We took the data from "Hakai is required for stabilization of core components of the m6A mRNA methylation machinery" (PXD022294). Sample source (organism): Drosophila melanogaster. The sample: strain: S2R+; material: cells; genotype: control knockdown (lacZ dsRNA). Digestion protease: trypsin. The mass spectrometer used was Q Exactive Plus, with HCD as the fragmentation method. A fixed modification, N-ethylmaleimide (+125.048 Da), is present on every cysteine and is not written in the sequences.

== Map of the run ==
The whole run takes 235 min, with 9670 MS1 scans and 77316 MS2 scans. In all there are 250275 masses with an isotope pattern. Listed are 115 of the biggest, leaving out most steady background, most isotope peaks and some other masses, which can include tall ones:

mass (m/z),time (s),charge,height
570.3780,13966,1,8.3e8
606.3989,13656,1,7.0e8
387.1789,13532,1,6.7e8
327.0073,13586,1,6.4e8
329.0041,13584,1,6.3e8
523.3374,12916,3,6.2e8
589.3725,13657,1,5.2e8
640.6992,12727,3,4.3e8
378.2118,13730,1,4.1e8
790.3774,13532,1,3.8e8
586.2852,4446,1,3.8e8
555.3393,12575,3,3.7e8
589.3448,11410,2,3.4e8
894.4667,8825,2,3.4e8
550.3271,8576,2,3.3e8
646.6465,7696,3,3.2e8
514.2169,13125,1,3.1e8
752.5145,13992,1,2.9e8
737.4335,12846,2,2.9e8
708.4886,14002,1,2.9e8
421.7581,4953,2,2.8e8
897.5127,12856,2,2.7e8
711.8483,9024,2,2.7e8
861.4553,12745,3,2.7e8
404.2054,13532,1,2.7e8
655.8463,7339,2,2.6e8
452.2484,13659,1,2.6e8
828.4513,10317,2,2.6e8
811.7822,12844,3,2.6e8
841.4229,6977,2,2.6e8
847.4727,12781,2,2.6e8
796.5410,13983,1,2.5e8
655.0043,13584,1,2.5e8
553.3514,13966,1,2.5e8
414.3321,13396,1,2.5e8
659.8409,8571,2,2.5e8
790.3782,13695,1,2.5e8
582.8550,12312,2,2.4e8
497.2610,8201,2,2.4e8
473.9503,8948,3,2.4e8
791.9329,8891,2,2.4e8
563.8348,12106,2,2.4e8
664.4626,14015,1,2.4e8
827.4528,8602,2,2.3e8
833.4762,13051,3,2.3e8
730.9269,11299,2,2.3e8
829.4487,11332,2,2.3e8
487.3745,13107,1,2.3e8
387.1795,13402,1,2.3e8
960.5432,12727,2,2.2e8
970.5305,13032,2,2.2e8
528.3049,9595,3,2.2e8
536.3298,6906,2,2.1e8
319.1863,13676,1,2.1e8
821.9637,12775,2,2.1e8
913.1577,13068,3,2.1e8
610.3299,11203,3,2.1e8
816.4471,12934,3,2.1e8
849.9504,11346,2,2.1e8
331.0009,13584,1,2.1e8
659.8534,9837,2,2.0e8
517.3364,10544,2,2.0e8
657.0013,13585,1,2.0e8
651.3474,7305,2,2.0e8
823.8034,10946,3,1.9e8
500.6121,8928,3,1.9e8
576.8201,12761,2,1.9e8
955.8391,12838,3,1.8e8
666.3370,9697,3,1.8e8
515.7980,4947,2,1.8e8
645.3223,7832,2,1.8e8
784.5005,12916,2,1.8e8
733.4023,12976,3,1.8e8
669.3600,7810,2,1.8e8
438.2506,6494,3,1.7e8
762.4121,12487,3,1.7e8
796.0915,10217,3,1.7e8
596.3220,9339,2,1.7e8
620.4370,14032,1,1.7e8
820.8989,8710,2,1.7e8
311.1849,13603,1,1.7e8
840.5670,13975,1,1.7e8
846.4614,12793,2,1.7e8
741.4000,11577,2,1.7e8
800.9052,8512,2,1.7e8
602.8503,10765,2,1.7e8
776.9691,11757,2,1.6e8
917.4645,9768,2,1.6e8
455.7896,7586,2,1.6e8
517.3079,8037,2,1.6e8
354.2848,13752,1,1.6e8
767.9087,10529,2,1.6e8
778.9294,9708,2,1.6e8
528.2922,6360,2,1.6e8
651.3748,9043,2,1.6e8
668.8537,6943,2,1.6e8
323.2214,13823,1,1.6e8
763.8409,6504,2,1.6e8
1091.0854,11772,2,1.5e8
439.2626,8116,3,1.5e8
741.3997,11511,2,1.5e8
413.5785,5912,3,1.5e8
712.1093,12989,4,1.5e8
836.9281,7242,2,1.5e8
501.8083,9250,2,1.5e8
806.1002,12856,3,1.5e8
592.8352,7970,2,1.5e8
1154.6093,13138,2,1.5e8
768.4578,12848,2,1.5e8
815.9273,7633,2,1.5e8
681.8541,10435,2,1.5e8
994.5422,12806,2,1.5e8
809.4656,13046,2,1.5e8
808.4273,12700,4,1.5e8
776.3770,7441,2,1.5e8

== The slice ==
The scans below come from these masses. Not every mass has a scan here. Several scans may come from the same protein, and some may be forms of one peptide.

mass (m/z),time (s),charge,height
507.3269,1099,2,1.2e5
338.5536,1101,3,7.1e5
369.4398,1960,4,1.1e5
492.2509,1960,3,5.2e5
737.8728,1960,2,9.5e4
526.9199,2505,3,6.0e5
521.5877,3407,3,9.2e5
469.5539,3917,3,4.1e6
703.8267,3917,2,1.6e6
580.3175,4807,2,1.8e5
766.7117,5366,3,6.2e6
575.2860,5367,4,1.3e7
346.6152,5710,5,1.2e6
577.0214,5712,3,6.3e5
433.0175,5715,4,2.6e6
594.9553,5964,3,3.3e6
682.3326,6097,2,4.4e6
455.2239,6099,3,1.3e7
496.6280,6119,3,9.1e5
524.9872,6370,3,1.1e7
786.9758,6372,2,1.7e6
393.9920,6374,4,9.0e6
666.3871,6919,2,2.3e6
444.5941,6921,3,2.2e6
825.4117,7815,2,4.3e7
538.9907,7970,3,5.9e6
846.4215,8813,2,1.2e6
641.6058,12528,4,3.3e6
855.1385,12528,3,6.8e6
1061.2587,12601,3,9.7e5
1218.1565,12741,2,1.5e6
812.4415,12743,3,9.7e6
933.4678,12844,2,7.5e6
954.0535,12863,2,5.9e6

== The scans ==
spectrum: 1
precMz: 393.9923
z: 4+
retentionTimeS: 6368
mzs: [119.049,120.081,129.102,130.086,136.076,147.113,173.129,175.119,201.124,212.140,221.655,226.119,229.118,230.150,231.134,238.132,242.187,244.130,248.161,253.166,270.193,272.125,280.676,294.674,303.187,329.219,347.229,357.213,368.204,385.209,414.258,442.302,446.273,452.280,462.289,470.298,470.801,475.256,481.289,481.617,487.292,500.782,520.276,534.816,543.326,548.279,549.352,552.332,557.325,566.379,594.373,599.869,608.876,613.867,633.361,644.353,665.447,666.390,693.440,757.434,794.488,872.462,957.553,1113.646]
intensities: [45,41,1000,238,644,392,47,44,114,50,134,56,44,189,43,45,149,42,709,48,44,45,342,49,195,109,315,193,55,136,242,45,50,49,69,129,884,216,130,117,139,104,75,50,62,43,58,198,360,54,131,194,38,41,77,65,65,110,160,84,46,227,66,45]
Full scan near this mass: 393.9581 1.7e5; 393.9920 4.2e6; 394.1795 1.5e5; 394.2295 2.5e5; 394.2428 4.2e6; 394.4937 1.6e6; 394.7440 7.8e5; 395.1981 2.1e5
Putative IDs:
  LKDLYIRPNIVTK (99%)
Peak labels:
129.102: y1-H2O+
470.801: y8++
248.161: y2+
136.076: Imm-Y
147.113: y1+
557.325: b9++
347.229: y3+
414.258: y7++
130.086: y1-NH3+
552.332: y9++
599.869: y10-H2O++
357.213: b3+
230.150: y2-H2O+
242.187: b2+
487.292: y12+++
221.655: y4-H2O++
481.289: int. IRPN
470.298: b4+
201.124: int. VT
666.390: y11++
329.219: a3+
633.361: b5+
520.276: int. KDLY
462.289: y8-NH3++
543.326: y9-H2O++
368.204: int. RPN
173.129: int. VT-CO
1113.646: b9+
442.302: y4-H2O+
270.193: int. IR
229.118: int. DL
231.134: y2-NH3+
244.130: int. KD
613.867: b10++
608.876: y10++

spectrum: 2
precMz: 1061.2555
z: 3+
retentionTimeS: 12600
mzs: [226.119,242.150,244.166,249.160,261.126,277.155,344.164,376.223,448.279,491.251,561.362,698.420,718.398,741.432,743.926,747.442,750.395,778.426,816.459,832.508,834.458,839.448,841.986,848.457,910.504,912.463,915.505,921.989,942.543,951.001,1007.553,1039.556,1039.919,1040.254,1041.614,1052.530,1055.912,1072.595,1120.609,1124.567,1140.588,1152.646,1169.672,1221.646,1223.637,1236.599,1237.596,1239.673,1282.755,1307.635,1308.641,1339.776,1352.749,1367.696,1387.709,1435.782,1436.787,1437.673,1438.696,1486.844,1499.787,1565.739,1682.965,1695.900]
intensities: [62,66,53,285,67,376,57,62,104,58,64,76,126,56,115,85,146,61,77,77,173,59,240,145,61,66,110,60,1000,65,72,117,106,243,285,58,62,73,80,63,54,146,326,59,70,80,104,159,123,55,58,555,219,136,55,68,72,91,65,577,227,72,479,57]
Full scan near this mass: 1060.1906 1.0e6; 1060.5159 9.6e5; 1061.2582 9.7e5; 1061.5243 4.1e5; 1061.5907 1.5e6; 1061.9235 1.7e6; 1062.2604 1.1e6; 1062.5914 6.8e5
Putative IDs:
  LYVDKKYETVIM[+15.9949]PVFGIQVPFHISTIK (99%)
Peak labels:
942.543: y8+
1486.844: y13+
1339.776: y12+
1682.965: y15+
277.155: b2+
1169.672: y10+
249.160: a2+
1041.614: y9+
1040.254: p-CH4SO+++ iso1
841.986: y15++
1499.787: b12+
1352.749: b11+
1239.673: b10+
750.395: b12++
1152.646: y10-NH3+
848.457: b14++
1282.755: y11+
1039.556: b8+
743.926: y13++
915.505: y16++
1039.919: p-CH4SO+++
448.279: y4+
747.442: b6+
1120.609: b19++
698.420: y6+
1436.787: b12-CH4SO+ iso1
1435.782: b12-CH4SO+
261.126: int. IM[+15.9949]
242.150: int. IQ
561.362: y5+
376.223: b3+
910.504: b7+
921.989: b15++
1221.646: b10-H2O+
839.448: b14-H2O++
491.251: b4+
344.164: int. M[+15.9949]PV
1695.900: b14+
1140.588: b9+

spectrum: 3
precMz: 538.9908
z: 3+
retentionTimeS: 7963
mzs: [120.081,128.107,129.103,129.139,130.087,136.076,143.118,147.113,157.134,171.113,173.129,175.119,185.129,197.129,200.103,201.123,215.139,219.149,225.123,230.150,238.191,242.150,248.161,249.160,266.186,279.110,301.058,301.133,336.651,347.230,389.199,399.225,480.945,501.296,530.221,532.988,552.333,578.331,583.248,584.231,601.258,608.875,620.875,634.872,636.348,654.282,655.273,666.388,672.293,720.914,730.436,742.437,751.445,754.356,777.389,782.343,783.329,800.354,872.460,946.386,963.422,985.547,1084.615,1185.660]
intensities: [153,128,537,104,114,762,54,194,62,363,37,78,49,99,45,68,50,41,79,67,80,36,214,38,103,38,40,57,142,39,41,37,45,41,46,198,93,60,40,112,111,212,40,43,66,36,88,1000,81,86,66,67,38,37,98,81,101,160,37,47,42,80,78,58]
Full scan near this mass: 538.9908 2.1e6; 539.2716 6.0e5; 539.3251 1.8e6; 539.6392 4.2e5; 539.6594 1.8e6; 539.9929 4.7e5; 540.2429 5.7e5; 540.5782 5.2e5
Compared with scan 1, the neutral mass is about 42.01 Da heavier. Recurring here: that scan's y1+, y2+, y3+, y9++, y10++ and y11++. Moved by the same mass, divided by the ion's charge: that scan's b3+ to 399.225, b9++ to 578.331, b10++ to 634.872.
Putative IDs:
  [+42.0106]-LKDLYIRPNIVTK (80%)
Peak labels:
666.388: y11++
136.076: Imm-Y
129.103: y1-H2O+
248.161: y2+
608.875: y10++
532.988: p-H2O+++
147.113: y1+
128.107: a1+
130.087: y1-NH3+
266.186: b2-H2O+
552.333: y9++
201.123: int. VT
230.150: y2-H2O+
730.436: y12++
578.331: b9++
634.872: b10++
347.230: y3+
399.225: b3+
173.129: int. VT-CO

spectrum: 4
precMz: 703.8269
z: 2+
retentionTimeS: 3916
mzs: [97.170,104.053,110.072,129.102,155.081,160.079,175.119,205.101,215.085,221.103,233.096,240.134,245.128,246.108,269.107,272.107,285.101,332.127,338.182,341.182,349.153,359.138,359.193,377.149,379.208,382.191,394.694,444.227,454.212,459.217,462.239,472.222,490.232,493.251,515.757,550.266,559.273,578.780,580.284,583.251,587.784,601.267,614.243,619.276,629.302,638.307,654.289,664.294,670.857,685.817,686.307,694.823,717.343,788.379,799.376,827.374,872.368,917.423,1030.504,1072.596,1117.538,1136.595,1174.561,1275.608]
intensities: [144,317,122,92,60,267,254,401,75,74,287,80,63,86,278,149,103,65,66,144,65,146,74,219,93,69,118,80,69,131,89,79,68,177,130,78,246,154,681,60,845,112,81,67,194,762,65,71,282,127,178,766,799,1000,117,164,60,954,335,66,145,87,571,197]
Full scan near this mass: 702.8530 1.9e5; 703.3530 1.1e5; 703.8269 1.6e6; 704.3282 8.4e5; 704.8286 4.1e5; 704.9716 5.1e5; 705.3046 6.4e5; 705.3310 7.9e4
Putative IDs:
  MTGSLEAHSNGFR (99%)
Peak labels:
788.379: y7+
917.423: y8+
587.784: y11++
717.343: y6+
694.823: p-H2O++
638.307: y12++
580.284: y5+
1174.561: y11+
205.101: a2+
1030.504: y9+
104.053: Imm-M
233.096: b2+
175.119: y1+
559.273: y10++
377.149: b4+
1275.608: y12+
629.302: y12-H2O++
493.251: y4+
827.374: b8+
578.780: y11-H2O++
272.107: b3-H2O+
359.138: b4-H2O+
1117.538: y10+
459.217: y8++
515.757: y9++
110.072: Imm-H
394.694: y7++
799.376: a8+
601.267: b6-H2O+
379.208: y3+
462.239: a5+
246.108: int. TGS
472.222: b5-H2O+
550.266: y10-H2O++
215.085: b2-H2O+
359.193: int. TGSL
490.232: b5+
619.276: b6+
349.153: a4+

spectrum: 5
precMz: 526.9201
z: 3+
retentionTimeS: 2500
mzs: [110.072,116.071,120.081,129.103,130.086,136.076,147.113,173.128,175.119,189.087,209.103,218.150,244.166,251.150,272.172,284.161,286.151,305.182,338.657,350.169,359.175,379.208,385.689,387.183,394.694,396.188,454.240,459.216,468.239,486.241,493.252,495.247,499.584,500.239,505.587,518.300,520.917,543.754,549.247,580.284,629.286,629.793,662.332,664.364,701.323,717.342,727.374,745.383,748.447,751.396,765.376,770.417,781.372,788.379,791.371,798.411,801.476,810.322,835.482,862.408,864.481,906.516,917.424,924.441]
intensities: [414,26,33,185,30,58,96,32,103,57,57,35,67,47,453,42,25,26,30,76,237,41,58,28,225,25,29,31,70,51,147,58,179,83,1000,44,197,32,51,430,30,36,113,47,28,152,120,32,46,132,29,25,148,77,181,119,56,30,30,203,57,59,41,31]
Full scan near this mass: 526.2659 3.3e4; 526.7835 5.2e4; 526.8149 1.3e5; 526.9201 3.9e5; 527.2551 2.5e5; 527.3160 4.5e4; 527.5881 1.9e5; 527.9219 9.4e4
Compared with scan 4, this peptide measures about 172.10 Da heavier. Recurring here: that scan's y3+, y4+, y5+, y6+, y7+, y7++, y8+ and y8++. Shifted by that mass: that scan's b4+ to 549.247 (b5+ here), b5+ to 662.332 (b6+ here), b6+ to 791.371 (b7+ here).
Putative IDs:
  RM[+15.9949]TGSLEAHSNGFR (99%)
Peak labels:
505.587: p-CH4SO+++
580.284: y5+
110.072: Imm-H
359.175: y6++
394.694: y7++
862.408: b8+
520.917: p-H2O+++
791.371: b7+
717.342: y6+
493.252: y4+
727.374: b7-CH4SO+
798.411: b8-CH4SO+
662.332: b6+
175.119: y1+
500.239: b9++
788.379: y7+
350.169: y6-H2O++
385.689: y7-H2O++
209.103: int. AH
549.247: b5+
379.208: y3+
917.424: y8+
629.793: y12-NH3++
120.081: Imm-F
543.754: b10++
459.216: y8++
629.286: b12++
387.183: b3-H2O+
396.188: b7++

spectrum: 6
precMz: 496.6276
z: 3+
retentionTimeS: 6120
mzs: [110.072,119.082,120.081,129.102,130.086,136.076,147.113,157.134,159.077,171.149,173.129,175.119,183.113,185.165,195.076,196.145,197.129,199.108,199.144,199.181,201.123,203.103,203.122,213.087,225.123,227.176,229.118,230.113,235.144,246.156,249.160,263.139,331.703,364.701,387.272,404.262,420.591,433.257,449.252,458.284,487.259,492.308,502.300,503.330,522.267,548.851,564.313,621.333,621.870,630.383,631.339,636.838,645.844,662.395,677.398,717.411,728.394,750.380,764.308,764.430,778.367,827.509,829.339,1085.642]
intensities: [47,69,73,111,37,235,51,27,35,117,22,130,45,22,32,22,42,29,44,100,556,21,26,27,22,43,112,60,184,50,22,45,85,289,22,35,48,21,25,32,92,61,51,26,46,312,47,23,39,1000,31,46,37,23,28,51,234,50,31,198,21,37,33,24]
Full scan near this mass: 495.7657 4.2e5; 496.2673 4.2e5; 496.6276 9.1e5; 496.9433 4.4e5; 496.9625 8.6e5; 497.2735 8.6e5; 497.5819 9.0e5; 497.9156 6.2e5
Putative IDs:
  DLYIRPNIVTKR (99%)
Peak labels:
630.383: y10++
201.123: a2+
548.851: y9++
136.076: Imm-Y
175.119: y1+
229.118: b2+
487.259: b4-H2O+
492.308: y8++
420.591: y10+++
621.870: y10-NH3++
827.509: y7+
404.262: y3+
458.284: y11+++
503.330: y4+
433.257: int. YIR

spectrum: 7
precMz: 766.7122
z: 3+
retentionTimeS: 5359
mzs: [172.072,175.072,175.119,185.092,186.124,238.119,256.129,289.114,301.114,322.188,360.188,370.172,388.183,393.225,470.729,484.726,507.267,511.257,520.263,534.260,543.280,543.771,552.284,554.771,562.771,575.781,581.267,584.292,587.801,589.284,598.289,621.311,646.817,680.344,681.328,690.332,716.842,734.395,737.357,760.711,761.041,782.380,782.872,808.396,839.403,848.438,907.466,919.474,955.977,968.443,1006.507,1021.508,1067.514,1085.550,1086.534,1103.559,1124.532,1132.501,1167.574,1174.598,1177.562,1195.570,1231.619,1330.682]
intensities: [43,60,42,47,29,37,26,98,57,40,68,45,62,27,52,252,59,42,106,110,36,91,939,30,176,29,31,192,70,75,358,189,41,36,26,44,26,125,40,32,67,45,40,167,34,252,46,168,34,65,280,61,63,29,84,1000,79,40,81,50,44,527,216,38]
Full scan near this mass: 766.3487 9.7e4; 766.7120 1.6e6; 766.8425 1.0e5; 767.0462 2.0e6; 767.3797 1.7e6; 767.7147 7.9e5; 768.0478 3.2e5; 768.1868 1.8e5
Putative IDs:
  SSNVKEHGEVGAPSANLNNAFR (99%)
Peak labels:
1103.559: y10+
552.284: y10++
1195.570: b12+
598.289: b12++
1006.507: y9+
484.726: b9++
848.438: y7+
1231.619: y12+
621.311: y5+
562.771: b11++
919.474: y8+
734.395: y6+
534.260: b10++
289.114: b3+
543.771: y10-NH3++
1086.534: y10-NH3+
1167.574: a12+
1124.532: b11+
589.284: b12-H2O++
587.801: y11++
360.188: a4+
761.041: p-NH3+++
968.443: b9+
1067.514: b10+
388.183: b4+
175.072: b2+
507.267: y4+
1174.598: y11+
185.092: int. PS
782.380: b7+
370.172: b4-H2O+
1177.562: b12-H2O+
690.332: b14++
175.119: y1+
646.817: b13++
782.872: b16++
322.188: y2+
1330.682: y13+
238.119: int. APS-H2O
543.280: y10-H2O++
839.403: b8+
955.977: y18++
760.711: p-H2O+++
1085.550: y10-H2O+
393.225: y3+
716.842: b15-H2O++
681.328: b14-H2O++
256.129: int. APS

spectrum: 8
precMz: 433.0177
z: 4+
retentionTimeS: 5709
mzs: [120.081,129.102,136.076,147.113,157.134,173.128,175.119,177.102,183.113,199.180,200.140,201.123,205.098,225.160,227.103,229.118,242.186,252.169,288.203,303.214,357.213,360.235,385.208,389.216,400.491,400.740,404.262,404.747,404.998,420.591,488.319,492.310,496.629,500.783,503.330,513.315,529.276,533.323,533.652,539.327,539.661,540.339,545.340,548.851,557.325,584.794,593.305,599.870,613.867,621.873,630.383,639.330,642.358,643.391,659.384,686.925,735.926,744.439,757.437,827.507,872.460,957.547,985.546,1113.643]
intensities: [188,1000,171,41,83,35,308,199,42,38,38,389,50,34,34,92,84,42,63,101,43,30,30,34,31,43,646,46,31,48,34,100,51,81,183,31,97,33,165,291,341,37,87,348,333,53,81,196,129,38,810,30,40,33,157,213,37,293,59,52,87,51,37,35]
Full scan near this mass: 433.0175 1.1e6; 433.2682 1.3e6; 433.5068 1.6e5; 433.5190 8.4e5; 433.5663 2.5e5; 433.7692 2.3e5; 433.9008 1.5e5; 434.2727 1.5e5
Against scan 1, the neutral mass is about 156.10 Da heavier. Recurring here: scan 1's b2+, b3+, b9+, b9++ and b10++. Moved by the same mass, divided by the ion's charge: that scan's y1+ to 303.214 (y2+ here), y2+ to 404.262 (y3+ here), y3+ to 503.330 (y4+ here), y7++ to 492.310 (y8++ here), y8++ to 548.851 (y9++ here).
Putative IDs:
  LKDLYIRPNIVTKR (99%)
Peak labels:
630.383: y10++
404.262: y3+
201.123: int. VT
548.851: y9++
539.661: y13+++ iso1
557.325: b9++
175.119: y1+
744.439: y12++
539.327: y13+++
686.925: y11++
503.330: y4+
136.076: Imm-Y
613.867: b10++
303.214: y2+
492.310: y8++
229.118: int. DL
242.186: b2+
827.507: y7+
496.629: y12+++
420.591: y10+++
404.747: y13++++
357.213: b3+
252.169: y4++
183.113: int. VT-H2O
621.873: y10-NH3++
540.339: y9-NH3++
735.926: y12-NH3++
1113.643: b9+
173.128: int. VT-CO
225.160: b2-NH3+
404.998: y13++++ iso1

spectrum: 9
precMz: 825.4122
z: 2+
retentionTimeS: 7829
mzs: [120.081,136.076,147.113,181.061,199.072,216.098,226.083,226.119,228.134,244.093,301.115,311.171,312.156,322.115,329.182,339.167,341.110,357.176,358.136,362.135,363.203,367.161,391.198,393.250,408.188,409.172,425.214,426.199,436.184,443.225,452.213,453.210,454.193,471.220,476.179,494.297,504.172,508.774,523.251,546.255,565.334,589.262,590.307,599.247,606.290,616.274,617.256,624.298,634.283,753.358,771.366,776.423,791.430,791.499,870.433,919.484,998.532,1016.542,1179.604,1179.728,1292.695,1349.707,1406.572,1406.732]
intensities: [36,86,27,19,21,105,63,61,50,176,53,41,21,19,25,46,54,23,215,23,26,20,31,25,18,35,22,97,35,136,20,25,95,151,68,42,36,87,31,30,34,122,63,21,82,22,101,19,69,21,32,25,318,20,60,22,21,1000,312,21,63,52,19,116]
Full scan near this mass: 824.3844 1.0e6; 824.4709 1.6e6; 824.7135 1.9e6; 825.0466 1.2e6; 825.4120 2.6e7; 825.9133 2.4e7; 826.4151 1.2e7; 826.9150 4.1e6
Putative IDs:
  NEGGLYPQPEATFVK (99%)
Peak labels:
1016.542: y9+
791.430: y7+
1179.604: y10+
358.136: b4+
244.093: b2+
471.220: b5+
443.225: a5+
1406.732: y13+
216.098: a2+
617.256: b6-NH3+
426.199: int. QPEA
454.193: b5-NH3+
508.774: y9++
136.076: Imm-Y
606.290: a6+
634.283: b6+
226.083: b2-H2O+
590.307: y10++
1292.695: y11+
226.119: int. PQ
341.110: b4-NH3+
301.115: b3+
1349.707: y12+
228.134: int. GGL
494.297: y4+
120.081: Imm-F
565.334: y5+
391.198: int. GGLY
523.251: int. PQPEA
546.255: int. PEATF
147.113: y1+
453.210: b5-H2O+
393.250: y3+
357.176: int. EGGL
919.484: y8+
616.274: b6-H2O+
998.532: y9-H2O+
452.213: int. PQPE
624.298: int. PQPEAT

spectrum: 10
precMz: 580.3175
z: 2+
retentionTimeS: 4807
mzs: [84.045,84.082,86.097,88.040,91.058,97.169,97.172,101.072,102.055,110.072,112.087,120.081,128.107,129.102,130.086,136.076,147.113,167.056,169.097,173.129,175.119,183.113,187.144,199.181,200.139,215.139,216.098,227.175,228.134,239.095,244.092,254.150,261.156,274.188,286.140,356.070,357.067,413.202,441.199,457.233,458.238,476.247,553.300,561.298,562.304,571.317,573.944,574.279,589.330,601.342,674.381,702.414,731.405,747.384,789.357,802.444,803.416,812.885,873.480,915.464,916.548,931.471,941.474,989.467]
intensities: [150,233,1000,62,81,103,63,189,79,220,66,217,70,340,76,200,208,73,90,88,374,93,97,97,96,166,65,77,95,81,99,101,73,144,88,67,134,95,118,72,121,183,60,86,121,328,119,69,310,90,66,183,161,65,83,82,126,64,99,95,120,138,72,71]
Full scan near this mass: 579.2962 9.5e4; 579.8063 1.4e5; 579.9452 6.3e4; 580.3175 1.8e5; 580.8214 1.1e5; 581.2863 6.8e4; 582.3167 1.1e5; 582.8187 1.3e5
Putative IDs:
  QDTLILSQNK (99%)
Peak labels:
86.097: Imm-L/I
129.102: y1-H2O+
589.330: y5+
84.082: Imm-K-NH3
147.113: y1+
101.072: a1+
476.247: y4+
702.414: y6+
84.045: Imm-Q-NH3
458.238: y4-H2O+
916.548: y8+
441.199: b4-NH3+
244.092: b2+
130.086: y1-NH3+
261.156: y2+
216.098: a2+
88.040: Imm-D
553.300: b5-H2O+

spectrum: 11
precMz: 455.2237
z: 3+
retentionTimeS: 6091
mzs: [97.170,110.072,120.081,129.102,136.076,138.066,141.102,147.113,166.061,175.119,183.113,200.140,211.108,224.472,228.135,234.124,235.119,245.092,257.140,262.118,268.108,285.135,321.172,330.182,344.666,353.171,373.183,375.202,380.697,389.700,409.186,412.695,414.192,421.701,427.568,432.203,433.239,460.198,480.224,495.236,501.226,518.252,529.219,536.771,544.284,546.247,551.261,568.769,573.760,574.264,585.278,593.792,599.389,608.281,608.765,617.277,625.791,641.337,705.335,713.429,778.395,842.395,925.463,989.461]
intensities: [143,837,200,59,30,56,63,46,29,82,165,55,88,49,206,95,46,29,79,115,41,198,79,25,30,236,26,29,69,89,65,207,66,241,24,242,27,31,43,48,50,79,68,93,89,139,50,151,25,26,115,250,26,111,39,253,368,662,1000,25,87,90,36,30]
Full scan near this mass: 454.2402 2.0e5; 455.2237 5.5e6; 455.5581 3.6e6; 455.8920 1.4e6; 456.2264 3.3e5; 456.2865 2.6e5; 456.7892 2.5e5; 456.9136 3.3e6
Putative IDs:
  INFFHPGATM[+15.9949]GR (99%)
Peak labels:
705.335: y7+
110.072: Imm-H
641.337: y7-CH4SO+
625.791: y11++
617.277: y11-NH3++
593.792: y11-CH4SO++
432.203: int. FFH
421.701: y8++
353.171: y7++
412.695: y8-H2O++
228.135: b2+
120.081: Imm-F
285.135: int. FH
568.769: y10++
546.247: int. NFFH
262.118: int. NF
608.281: y6+
234.124: int. NF-CO
536.771: y10-CH4SO++
842.395: y8+
544.284: y6-CH4SO+
389.700: y8-CH4SO++
211.108: b2-NH3+
778.395: y8-CH4SO+
175.119: y1+
257.140: int. FH-CO
321.172: y7-CH4SO++
409.186: int. NFF
200.140: a2+
551.261: y5+
495.236: y9++
235.119: int. HP
480.224: y4+
925.463: y9-CH4SO+
989.461: y9+
375.202: b3+

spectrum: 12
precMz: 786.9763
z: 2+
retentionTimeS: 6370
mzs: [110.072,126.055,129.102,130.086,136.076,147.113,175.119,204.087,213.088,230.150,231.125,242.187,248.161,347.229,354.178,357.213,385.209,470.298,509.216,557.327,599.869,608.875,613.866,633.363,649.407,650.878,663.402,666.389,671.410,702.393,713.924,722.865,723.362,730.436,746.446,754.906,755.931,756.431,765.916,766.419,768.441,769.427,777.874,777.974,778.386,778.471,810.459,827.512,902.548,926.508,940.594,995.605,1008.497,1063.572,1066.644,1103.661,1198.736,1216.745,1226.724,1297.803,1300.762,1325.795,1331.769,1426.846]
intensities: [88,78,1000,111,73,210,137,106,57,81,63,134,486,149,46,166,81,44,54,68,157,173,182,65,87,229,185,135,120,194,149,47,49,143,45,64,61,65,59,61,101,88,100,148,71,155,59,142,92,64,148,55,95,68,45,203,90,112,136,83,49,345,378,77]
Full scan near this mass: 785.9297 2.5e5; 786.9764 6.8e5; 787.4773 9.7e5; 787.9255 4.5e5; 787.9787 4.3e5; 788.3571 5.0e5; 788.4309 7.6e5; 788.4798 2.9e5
Same neutral mass as scan 1, at another charge and at about the same time. Recurring here: that scan's b5+, b9++, b10++, y1+, y2+, y3+, y10++ and y11++.
Putative IDs:
  LKDLYIRPNIVTK (99%)
Peak labels:
129.102: y1-H2O+
248.161: y2+
1331.769: y11+
1325.795: b11+
147.113: y1+
1103.661: y9+
663.402: b11++
613.866: b10++
608.875: y10++
357.213: b3+
599.869: y10-H2O++
778.471: p-NH3++
713.924: b12++
347.229: y3+
940.594: y8+
777.974: p-H2O++
730.436: y12++
827.512: y7+
1226.724: b10+
666.389: y11++
242.187: b2+
671.410: y6+
1216.745: y10+
130.086: y1-NH3+
902.548: b7+
1198.736: y10-H2O+
1297.803: a11+
230.150: y2-H2O+
1426.846: b12+
136.076: Imm-Y
557.327: b9++
633.363: b5+
746.446: b6+
470.298: b4+

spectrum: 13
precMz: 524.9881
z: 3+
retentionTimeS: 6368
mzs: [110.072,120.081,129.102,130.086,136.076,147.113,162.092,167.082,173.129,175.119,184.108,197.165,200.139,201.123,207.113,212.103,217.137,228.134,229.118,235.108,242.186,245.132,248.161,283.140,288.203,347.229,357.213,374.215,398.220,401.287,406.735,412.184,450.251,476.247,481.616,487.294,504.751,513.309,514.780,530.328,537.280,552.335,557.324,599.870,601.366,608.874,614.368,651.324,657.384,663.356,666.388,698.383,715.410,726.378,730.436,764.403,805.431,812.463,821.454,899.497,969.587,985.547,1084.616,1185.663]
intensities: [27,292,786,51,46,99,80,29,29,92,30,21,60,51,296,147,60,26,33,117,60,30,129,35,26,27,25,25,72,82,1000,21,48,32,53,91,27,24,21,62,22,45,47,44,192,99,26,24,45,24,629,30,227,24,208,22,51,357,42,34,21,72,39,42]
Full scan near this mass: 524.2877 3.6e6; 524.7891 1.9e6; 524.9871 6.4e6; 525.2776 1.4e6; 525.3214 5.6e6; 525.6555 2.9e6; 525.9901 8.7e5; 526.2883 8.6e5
The same neutral mass as scan 1, at another charge and at about the same time. Shared peaks include scan 1's b9++, y1+, y2+, y3+, y9++, y10++, y11++ and y12+++.
Putative IDs:
  LKDLYIRPNIVTK (99%)
Peak labels:
129.102: y1-H2O+
666.388: y11++
730.436: y12++
248.161: y2+
608.874: y10++
147.113: y1+
487.294: y12+++
242.186: b2+
130.086: y1-NH3+
557.324: b9++
136.076: Imm-Y
552.335: y9++
657.384: y11-H2O++
599.870: y10-H2O++
347.229: y3+
357.213: b3+
Probable co-eluting peptide: FSPNAELIR, 2+, precursor 523.79. Ions: y1+ 175.119, b2+ 235.108, y2+ 288.203, y3+ 401.287, y4+ 530.328, y5+ 601.366, y6+ 715.410, y7+ 812.463, y8+ 899.497

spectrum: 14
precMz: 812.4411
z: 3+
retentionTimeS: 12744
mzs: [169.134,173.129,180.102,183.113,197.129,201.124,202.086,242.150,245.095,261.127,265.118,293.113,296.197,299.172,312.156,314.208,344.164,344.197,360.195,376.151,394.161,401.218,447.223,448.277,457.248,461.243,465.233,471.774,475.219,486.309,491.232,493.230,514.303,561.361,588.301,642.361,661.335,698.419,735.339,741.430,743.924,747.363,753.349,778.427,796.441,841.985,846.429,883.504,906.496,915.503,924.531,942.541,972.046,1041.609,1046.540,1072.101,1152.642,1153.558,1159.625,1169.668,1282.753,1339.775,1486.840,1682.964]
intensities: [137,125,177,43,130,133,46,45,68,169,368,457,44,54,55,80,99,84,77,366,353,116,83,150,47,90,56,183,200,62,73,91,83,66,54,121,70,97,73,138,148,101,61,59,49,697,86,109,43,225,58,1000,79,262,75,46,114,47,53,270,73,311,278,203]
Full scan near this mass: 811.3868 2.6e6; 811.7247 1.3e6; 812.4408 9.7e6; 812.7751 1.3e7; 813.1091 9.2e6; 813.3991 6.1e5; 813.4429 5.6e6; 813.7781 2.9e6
Against scan 2, the neutral mass is about 746.44 Da lighter. Shared peaks include that scan's y10+, y11+, y12+, y13+, y13++, y15+, y15++ and y16++. Shifted by that mass: scan 2's b8+ to 293.113 (b2+ here), b10+ to 493.230 (b4+ here), b12+ to 753.349 (b6+ here).
Putative IDs:
  YETVIM[+15.9949]PVFGIQVPFHISTIK (99%)
Peak labels:
942.541: y8+
841.985: y15++
293.113: b2+
265.118: a2+
376.151: b3-H2O+
394.161: b3+
1339.775: y12+
1486.840: y13+
1169.668: y10+
1041.609: y9+
915.503: y16++
1682.964: y15+
475.219: b4-H2O+
471.774: y8++
261.127: int. IM[+15.9949]
448.277: y4+
743.924: y13++
169.134: int. PV-CO
201.124: int. TV
197.129: int. PV
173.129: int. TV-CO
642.361: int. PVFGIQ
401.218: int. PVFG
1152.642: y10-NH3+
883.504: y16-CH4SO++
344.164: int. M[+15.9949]PV
698.419: y6+
493.230: b4+
461.243: int. TVIM[+15.9949]
344.197: int. PVF
514.303: int. PVFGI
314.208: int. TVI
972.046: y17++
360.195: int. VIM[+15.9949]
1282.753: y11+
491.232: int. M[+15.9949]PVF
735.339: b6-H2O+
245.095: int. M[+15.9949]P
561.361: y5+
753.349: b6+
924.531: y8-H2O+
465.233: a4+
588.301: b5-H2O+
299.172: int. GIQ
1153.558: b10+
457.248: int. VIM[+15.9949]P
1072.101: y19++
242.150: int. IQ
296.197: int. TVI-H2O
183.113: int. TV-H2O
906.496: y16-H2O++

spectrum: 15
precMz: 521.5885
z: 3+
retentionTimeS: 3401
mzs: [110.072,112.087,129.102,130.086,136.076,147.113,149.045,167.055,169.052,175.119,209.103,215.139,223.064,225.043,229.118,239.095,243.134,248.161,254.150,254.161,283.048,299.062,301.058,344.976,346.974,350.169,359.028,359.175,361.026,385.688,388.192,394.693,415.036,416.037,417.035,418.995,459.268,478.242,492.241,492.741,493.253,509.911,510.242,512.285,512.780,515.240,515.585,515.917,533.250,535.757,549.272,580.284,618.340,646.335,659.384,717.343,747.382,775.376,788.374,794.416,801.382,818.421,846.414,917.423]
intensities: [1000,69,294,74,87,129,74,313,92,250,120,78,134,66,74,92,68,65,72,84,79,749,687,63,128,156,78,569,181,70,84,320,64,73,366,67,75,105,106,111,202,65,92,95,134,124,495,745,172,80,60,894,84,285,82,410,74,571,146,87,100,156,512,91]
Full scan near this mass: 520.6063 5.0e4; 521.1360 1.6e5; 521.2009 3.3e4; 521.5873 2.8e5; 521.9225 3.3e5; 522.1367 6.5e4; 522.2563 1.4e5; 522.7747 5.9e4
Relative to scan 5, this peptide measures about 15.99 Da lighter. Recurring here: scan 5's y1+, y4+, y5+, y6+, y6++, y7+, y7++ and y8+. Moved by the same mass, divided by the ion's charge: scan 5's b5+ to 533.250, b6+ to 646.335, b7+ to 775.376, b7++ to 388.192, b8+ to 846.414.
Putative IDs:
  RMTGSLEAHSNGFR (99%)
Peak labels:
110.072: Imm-H
580.284: y5+
515.917: p-NH3+++
775.376: b7+
359.175: y6++
846.414: b8+
515.585: p-H2O+++
717.343: y6+
394.693: y7++
646.335: b6+
175.119: y1+
493.253: y4+
533.250: b5+
818.421: a8+
350.169: y6-H2O++
788.374: y7+
515.240: b5-H2O+
209.103: int. AH
492.741: b9++ iso1
492.241: b9++
917.423: y8+
388.192: b7++
618.340: a6+
535.757: b10++
215.139: int. LE-CO
747.382: a7+
385.688: y7-H2O++
112.087: Imm-R-NH3
243.134: int. LE

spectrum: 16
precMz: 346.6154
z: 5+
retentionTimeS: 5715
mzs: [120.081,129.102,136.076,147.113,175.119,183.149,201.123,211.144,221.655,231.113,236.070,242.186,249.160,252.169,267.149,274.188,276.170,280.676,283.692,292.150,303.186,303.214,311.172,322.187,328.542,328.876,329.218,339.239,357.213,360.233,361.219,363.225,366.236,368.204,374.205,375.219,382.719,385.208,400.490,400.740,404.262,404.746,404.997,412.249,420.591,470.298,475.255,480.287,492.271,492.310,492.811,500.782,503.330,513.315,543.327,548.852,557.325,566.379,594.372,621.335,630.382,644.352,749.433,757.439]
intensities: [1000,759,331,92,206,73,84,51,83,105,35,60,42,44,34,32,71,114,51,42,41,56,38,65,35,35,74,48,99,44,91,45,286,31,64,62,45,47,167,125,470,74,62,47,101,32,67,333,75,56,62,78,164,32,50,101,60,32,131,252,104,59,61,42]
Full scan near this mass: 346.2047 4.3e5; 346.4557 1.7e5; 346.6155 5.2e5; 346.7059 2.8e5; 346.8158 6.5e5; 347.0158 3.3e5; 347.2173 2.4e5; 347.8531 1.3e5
Same neutral mass as scan 8, at another charge and at about the same time. The peaks in common include that scan's y2+, y3+, y4+, y4++, y8++, y9++, y10++ and y10+++.
Putative IDs:
  LKDLYIRPNIVTKR (99%)
Peak labels:
404.262: y3+
136.076: Imm-Y
366.236: y9+++
175.119: y1+
503.330: y4+
630.382: y10++
548.852: y9++
420.591: y10+++
357.213: b3+
329.218: a3+
492.811: y8++ iso1
557.325: b9++
242.186: b2+
303.214: y2+
492.310: y8++
252.169: y4++
328.876: y8+++ iso1
328.542: y8+++
470.298: b4+
368.204: int. RPN

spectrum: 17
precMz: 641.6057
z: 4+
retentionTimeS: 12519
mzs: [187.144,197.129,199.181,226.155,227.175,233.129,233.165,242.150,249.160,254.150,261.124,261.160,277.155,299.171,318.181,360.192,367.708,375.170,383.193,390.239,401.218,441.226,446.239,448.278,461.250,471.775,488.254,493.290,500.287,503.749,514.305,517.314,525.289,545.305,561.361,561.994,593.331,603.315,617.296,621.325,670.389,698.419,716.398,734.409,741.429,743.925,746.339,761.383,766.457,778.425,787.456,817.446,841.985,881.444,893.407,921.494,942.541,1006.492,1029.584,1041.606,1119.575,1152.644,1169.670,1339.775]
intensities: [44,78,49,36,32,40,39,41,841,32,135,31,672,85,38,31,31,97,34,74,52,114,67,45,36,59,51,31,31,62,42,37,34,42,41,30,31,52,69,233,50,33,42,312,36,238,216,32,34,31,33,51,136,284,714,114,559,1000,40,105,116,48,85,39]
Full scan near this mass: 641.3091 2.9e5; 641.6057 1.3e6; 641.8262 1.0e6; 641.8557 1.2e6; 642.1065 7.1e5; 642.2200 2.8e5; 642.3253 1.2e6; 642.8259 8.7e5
Relative to scan 14, the neutral mass is about 128.09 Da heavier. The peaks in common include scan 14's y6+, y8+, y8++, y9+, y10+, y12+, y13++ and y15++. Moved by the same mass: that scan's b4+ to 621.325 (b5+ here), b6+ to 881.444 (b7+ here).
Putative IDs:
  KYETVIM[+15.9949]PVFGIQVPFHISTIK (99%)
Peak labels:
942.541: y8+
734.409: b6+
881.444: b7+
743.925: y13++
621.325: b5+
841.985: y15++
441.226: b7++
1041.606: y9+
1169.670: y10+
299.171: int. GIQ
446.239: int. FGIQ
471.775: y8++
603.315: b5-H2O+
401.218: int. PVFG
817.446: b7-CH4SO+
670.389: y12++
1152.644: y10-NH3+
448.278: y4+
716.398: b6-H2O+
514.305: int. PVFGI
561.361: y5+
1339.775: y12+
318.181: int. FGI
698.419: y6+
367.708: b6++
360.192: int. VIM[+15.9949]
593.331: a5+
Probable co-eluting peptide: YLIFEELCK, 2+, precursor 641.82. Ions: b2+ 277.155, y2+ 375.170, b3+ 390.239, y3+ 488.254, y4+ 617.296, y5+ 746.339, y6+ 893.407, y7+ 1006.492, y8+ 1119.575

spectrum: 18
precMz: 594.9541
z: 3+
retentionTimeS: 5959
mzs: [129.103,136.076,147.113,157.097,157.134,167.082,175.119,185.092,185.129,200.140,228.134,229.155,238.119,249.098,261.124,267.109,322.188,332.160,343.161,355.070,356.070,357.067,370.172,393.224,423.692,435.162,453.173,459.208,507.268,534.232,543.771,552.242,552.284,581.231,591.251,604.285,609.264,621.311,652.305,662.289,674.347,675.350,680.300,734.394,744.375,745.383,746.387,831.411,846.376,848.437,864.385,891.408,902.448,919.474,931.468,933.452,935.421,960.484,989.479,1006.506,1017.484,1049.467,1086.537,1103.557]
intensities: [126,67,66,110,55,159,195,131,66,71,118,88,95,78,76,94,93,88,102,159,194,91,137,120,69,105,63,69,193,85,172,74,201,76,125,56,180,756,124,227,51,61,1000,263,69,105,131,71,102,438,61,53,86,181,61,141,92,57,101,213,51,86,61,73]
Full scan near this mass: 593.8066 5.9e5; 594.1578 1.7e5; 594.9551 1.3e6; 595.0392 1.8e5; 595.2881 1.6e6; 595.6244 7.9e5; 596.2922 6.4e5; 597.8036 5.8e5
Compared with scan 7, the neutral mass is about 515.27 Da lighter. Shared peaks include scan 7's y4+, y5+, y6+, y7+, y8+, y9+, y10+ and y10++. Moved by the same mass: that scan's b7+ to 267.109 (b2+ here), b9+ to 453.173 (b4+ here), b10+ to 552.242 (b5+ here), b11+ to 609.264 (b6+ here), b12+ to 680.300 (b7+ here).
Putative IDs:
  EHGEVGAPSANLNNAFR (99%)
Peak labels:
680.300: b7+
621.311: y5+
848.437: y7+
734.394: y6+
662.289: b7-H2O+
1006.506: y9+
552.284: y10++
175.119: y1+
507.268: y4+
919.474: y8+
609.264: b6+
543.771: y10-NH3++
167.082: int. PS-H2O
370.172: int. PSAN
185.092: int. PS
129.103: int. VG-CO
591.251: b6-H2O+
652.305: a7+
393.224: y3+
228.134: int. NL
157.097: int. VG
435.162: b4-H2O+
846.376: b9-H2O+
343.161: int. GEVG
989.479: y9-NH3+
267.109: b2+
322.188: y2+
935.421: b10+
902.448: y8-NH3+
1049.467: b11+
534.232: b5-H2O+
249.098: b2-H2O+
552.242: b5+
1103.557: y10+
200.140: int. NL-CO
831.411: y7-NH3+
423.692: b9-H2O++
459.208: b10-H2O++
453.173: b4+
864.385: b9+
1086.537: y10-NH3+
604.285: y5-NH3+

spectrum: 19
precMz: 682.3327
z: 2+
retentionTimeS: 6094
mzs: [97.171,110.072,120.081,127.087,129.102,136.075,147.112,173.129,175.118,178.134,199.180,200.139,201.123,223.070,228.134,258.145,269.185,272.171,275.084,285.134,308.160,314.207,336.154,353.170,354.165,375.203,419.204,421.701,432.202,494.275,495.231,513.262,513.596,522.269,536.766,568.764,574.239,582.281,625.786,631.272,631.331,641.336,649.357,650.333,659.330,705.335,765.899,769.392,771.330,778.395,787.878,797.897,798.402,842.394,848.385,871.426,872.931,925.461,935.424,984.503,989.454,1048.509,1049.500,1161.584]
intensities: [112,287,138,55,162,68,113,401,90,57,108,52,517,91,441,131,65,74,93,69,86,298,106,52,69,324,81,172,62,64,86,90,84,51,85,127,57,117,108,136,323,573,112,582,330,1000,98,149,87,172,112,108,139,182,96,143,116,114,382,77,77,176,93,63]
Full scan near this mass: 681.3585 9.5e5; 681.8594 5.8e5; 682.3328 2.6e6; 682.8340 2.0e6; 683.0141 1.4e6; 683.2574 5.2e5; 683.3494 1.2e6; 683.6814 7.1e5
Same neutral mass as scan 11, in a different charge state and at about the same time. Recurring here: scan 11's y7+, y7++, y8+, y8++, y9+, y9++, y10++ and y11++.
Putative IDs:
  INFFHPGATM[+15.9949]GR (99%)
Peak labels:
705.335: y7+
650.333: p-CH4SO++
641.336: y7-CH4SO+
228.134: b2+
659.330: b5+
375.203: b3+
631.331: a5+
110.072: Imm-H
842.394: y8+
778.395: y8-CH4SO+
421.701: y8++
120.081: Imm-F
568.764: y10++
925.461: y9-CH4SO+
625.786: y11++
175.118: y1+
495.231: y9++
536.766: y10-CH4SO++
989.454: y9+
494.275: a4+
432.202: int. FFH
200.139: a2+
353.170: y7++
522.269: b4+
Probable co-eluting peptide: TVIISSNIDM[+15.9949]PR, 2+, precursor 681.36. Ions: b2+ 201.123, y2+ 272.171, b3+ 314.207, y3+ 419.204, y7+ 848.385, y8+ 935.424, y9+ 1048.509, y10+ 1161.584

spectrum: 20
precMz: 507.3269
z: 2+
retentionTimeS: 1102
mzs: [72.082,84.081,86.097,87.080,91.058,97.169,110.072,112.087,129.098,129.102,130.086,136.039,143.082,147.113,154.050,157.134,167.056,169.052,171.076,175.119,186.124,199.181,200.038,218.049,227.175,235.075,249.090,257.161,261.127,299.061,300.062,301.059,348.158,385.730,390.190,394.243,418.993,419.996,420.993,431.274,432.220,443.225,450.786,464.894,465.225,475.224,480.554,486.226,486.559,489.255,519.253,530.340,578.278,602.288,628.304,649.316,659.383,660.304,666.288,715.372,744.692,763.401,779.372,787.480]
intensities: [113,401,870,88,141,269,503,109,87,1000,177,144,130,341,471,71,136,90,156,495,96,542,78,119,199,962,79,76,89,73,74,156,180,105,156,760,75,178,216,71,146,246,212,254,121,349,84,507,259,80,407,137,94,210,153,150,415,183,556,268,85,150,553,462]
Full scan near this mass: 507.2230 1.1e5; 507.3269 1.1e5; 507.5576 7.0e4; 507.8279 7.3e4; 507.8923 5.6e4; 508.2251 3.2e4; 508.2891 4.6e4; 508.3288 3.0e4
Putative IDs:
  LIKEVQKR (99%)
Peak labels:
86.097: Imm-L/I
394.243: y6++
199.181: a2+
175.119: y1+
787.480: y6+
659.383: y5+
84.081: Imm-K-NH3
450.786: y7++
227.175: b2+
530.340: y4+
72.082: Imm-V
112.087: Imm-R-NH3
385.730: y6-NH3++
257.161: y4-NH3++
431.274: y3+
Probable co-eluting peptide: SM[+15.9949]IM[+15.9949]SGAER, 2+, precursor 507.22. Ions: b2+ 235.075, b3+ 348.158, y4+ 432.220, y5+ 519.253, y6+ 666.288, y7+ 779.372

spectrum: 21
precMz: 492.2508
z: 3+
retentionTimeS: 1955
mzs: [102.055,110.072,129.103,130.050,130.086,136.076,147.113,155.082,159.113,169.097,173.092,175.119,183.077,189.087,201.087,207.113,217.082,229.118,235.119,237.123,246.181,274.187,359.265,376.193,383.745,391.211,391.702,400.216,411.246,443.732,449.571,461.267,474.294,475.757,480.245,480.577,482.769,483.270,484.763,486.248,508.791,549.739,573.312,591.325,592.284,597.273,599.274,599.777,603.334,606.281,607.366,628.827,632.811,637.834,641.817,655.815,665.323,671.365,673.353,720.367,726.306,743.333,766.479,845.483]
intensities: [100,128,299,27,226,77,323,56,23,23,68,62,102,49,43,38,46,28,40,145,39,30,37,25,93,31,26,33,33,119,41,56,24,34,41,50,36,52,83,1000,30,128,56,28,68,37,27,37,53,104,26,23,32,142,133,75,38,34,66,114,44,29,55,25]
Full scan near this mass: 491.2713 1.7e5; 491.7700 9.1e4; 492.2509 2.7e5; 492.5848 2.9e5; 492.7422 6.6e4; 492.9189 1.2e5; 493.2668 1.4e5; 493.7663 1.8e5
Putative IDs:
  EAEEREKEDLVK (99%)
Peak labels:
486.248: p-H2O+++
147.113: y1+
129.103: y1-H2O+
130.086: y1-NH3+
637.834: y10++
549.739: b9-H2O++
606.281: b10-H2O++
183.077: b2-H2O+
102.055: a1+
655.815: b11-H2O++
173.092: a2+
673.353: y11++
573.312: y9++
603.334: y5+
726.306: b6-H2O+
201.087: b2+
246.181: y2+
359.265: y3+
508.791: y8++
229.118: int. DL
474.294: y4+
628.827: y10-H2O++

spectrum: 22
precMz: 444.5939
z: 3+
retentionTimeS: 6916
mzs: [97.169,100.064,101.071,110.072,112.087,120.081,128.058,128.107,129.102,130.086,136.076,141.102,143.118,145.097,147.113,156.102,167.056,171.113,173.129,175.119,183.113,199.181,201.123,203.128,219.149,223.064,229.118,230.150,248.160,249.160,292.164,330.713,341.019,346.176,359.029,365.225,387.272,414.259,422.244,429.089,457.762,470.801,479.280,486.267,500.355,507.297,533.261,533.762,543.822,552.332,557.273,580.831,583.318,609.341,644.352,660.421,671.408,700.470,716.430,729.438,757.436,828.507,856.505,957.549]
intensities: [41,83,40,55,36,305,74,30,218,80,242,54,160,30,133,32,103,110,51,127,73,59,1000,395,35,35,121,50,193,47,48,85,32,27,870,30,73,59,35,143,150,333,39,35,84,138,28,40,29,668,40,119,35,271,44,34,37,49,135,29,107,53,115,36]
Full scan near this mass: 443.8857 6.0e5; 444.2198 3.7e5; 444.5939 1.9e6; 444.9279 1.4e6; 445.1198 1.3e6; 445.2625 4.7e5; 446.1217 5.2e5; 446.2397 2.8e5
Relative to scan 6, this peptide measures about 156.10 Da lighter. Shared peaks include that scan's b2+. Shifted by that mass, divided by the ion's charge: that scan's y3+ to 248.160 (y2+ here), y7+ to 671.408 (y6+ here), y8++ to 414.259 (y7++ here), y9++ to 470.801 (y8++ here), y10++ to 552.332 (y9++ here).
Putative IDs:
  DLYIRPNIVTK (99%)
Peak labels:
201.123: a2+
552.332: y9++
470.801: y8++
136.076: Imm-Y
129.102: y1-H2O+
248.160: y2+
147.113: y1+
229.118: b2+
130.086: y1-NH3+
414.259: y7++
230.150: y2-H2O+
671.408: y6+
112.087: Imm-R-NH3
543.822: y9-NH3++

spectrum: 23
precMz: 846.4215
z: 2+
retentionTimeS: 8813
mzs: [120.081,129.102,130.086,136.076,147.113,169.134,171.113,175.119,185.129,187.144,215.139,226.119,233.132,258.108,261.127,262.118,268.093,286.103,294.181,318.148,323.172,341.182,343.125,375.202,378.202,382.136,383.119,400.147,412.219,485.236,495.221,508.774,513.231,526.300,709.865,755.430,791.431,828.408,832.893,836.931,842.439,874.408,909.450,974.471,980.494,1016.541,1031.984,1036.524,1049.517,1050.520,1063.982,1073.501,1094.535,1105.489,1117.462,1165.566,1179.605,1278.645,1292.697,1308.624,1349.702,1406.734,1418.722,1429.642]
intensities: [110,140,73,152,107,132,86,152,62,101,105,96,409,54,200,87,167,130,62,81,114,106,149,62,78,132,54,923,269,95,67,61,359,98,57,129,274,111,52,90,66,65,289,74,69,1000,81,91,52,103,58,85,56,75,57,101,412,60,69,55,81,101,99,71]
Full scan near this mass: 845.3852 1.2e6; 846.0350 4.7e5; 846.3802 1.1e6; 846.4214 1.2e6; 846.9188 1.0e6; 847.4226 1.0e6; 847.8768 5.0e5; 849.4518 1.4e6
Compared with scan 9, the neutral mass is about 42.02 Da heavier. The peaks in common include that scan's y1+, y7+, y9+, y9++, y10+, y11+, y12+ and y13+. Moved by the same mass: that scan's b2+ to 286.103, b3+ to 343.125, b4+ to 400.147, b5+ to 513.231.
Putative IDs:
  [+42.0106]-NEGGLYPQPEATFVK (60%)
Peak labels:
1016.541: y9+
400.147: b4+
1179.605: y10+
513.231: b5+
791.431: y7+
268.093: b2-H2O+
136.076: Imm-Y
343.125: b3+
129.102: y1-H2O+
382.136: b4-H2O+
286.103: b2+
323.172: int. PQP
120.081: Imm-F
147.113: y1+
1406.734: y13+
226.119: int. PQ
485.236: a5+
171.113: int. GL
1349.702: y12+
130.086: y1-NH3+
1292.697: y11+
495.221: b5-H2O+
508.774: y9++
383.119: b4-NH3+
258.108: a2+

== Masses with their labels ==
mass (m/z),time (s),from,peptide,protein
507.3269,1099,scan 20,LIKEVQKR,dre4
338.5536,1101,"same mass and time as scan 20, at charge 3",LIKEVQKR,dre4
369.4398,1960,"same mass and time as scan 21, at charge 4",EAEEREKEDLVK,dre4
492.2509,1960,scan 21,EAEEREKEDLVK,dre4
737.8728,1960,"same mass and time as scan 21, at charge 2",EAEEREKEDLVK,dre4
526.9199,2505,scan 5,RM[+15.9949]TGSLEAHSNGFR,dre4
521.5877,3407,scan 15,RMTGSLEAHSNGFR,dre4
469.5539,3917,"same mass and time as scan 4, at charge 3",MTGSLEAHSNGFR,dre4
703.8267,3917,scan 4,MTGSLEAHSNGFR,dre4
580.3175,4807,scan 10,QDTLILSQNK,dre4
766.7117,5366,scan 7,SSNVKEHGEVGAPSANLNNAFR,dre4
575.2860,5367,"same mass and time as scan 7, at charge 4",SSNVKEHGEVGAPSANLNNAFR,dre4
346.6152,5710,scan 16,LKDLYIRPNIVTKR,dre4
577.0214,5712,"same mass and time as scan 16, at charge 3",LKDLYIRPNIVTKR,dre4
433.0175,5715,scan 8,LKDLYIRPNIVTKR,dre4
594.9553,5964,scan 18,EHGEVGAPSANLNNAFR,dre4
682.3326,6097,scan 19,INFFHPGATM[+15.9949]GR,dre4
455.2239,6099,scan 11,INFFHPGATM[+15.9949]GR,dre4
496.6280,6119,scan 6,DLYIRPNIVTKR,dre4
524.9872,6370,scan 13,LKDLYIRPNIVTK,dre4
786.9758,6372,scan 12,LKDLYIRPNIVTK,dre4
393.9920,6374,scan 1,LKDLYIRPNIVTK,dre4
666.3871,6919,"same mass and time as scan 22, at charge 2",DLYIRPNIVTK,dre4
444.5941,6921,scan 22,DLYIRPNIVTK,dre4
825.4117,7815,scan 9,NEGGLYPQPEATFVK,dre4
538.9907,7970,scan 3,[+42.0106]-LKDLYIRPNIVTK (uncertain),"dre4, if the peptide is right"
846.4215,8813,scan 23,[+42.0106]-NEGGLYPQPEATFVK (uncertain),"dre4, if the peptide is right"
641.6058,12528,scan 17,KYETVIM[+15.9949]PVFGIQVPFHISTIK,dre4
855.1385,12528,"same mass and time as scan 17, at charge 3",KYETVIM[+15.9949]PVFGIQVPFHISTIK,dre4
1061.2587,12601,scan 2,LYVDKKYETVIM[+15.9949]PVFGIQVPFHISTIK,dre4
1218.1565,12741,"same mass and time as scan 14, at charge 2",YETVIM[+15.9949]PVFGIQVPFHISTIK,dre4
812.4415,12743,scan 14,YETVIM[+15.9949]PVFGIQVPFHISTIK,dre4
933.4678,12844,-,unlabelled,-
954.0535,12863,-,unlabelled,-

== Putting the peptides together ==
- Scans 1, 2, 4, 5, 6, 7, 8, 9, 10, 11, 12, 13, 14, 15, 16, 17, 18, 19, 20, 21 and 22: 16 peptides of FACT complex subunit spt16 (dre4, Q8IRG6). These scans cover residues 535-561, 576-602, 608-637, 642-663 and 668-694 of its 1083 residues. Scans 3 and 23 may belong here too.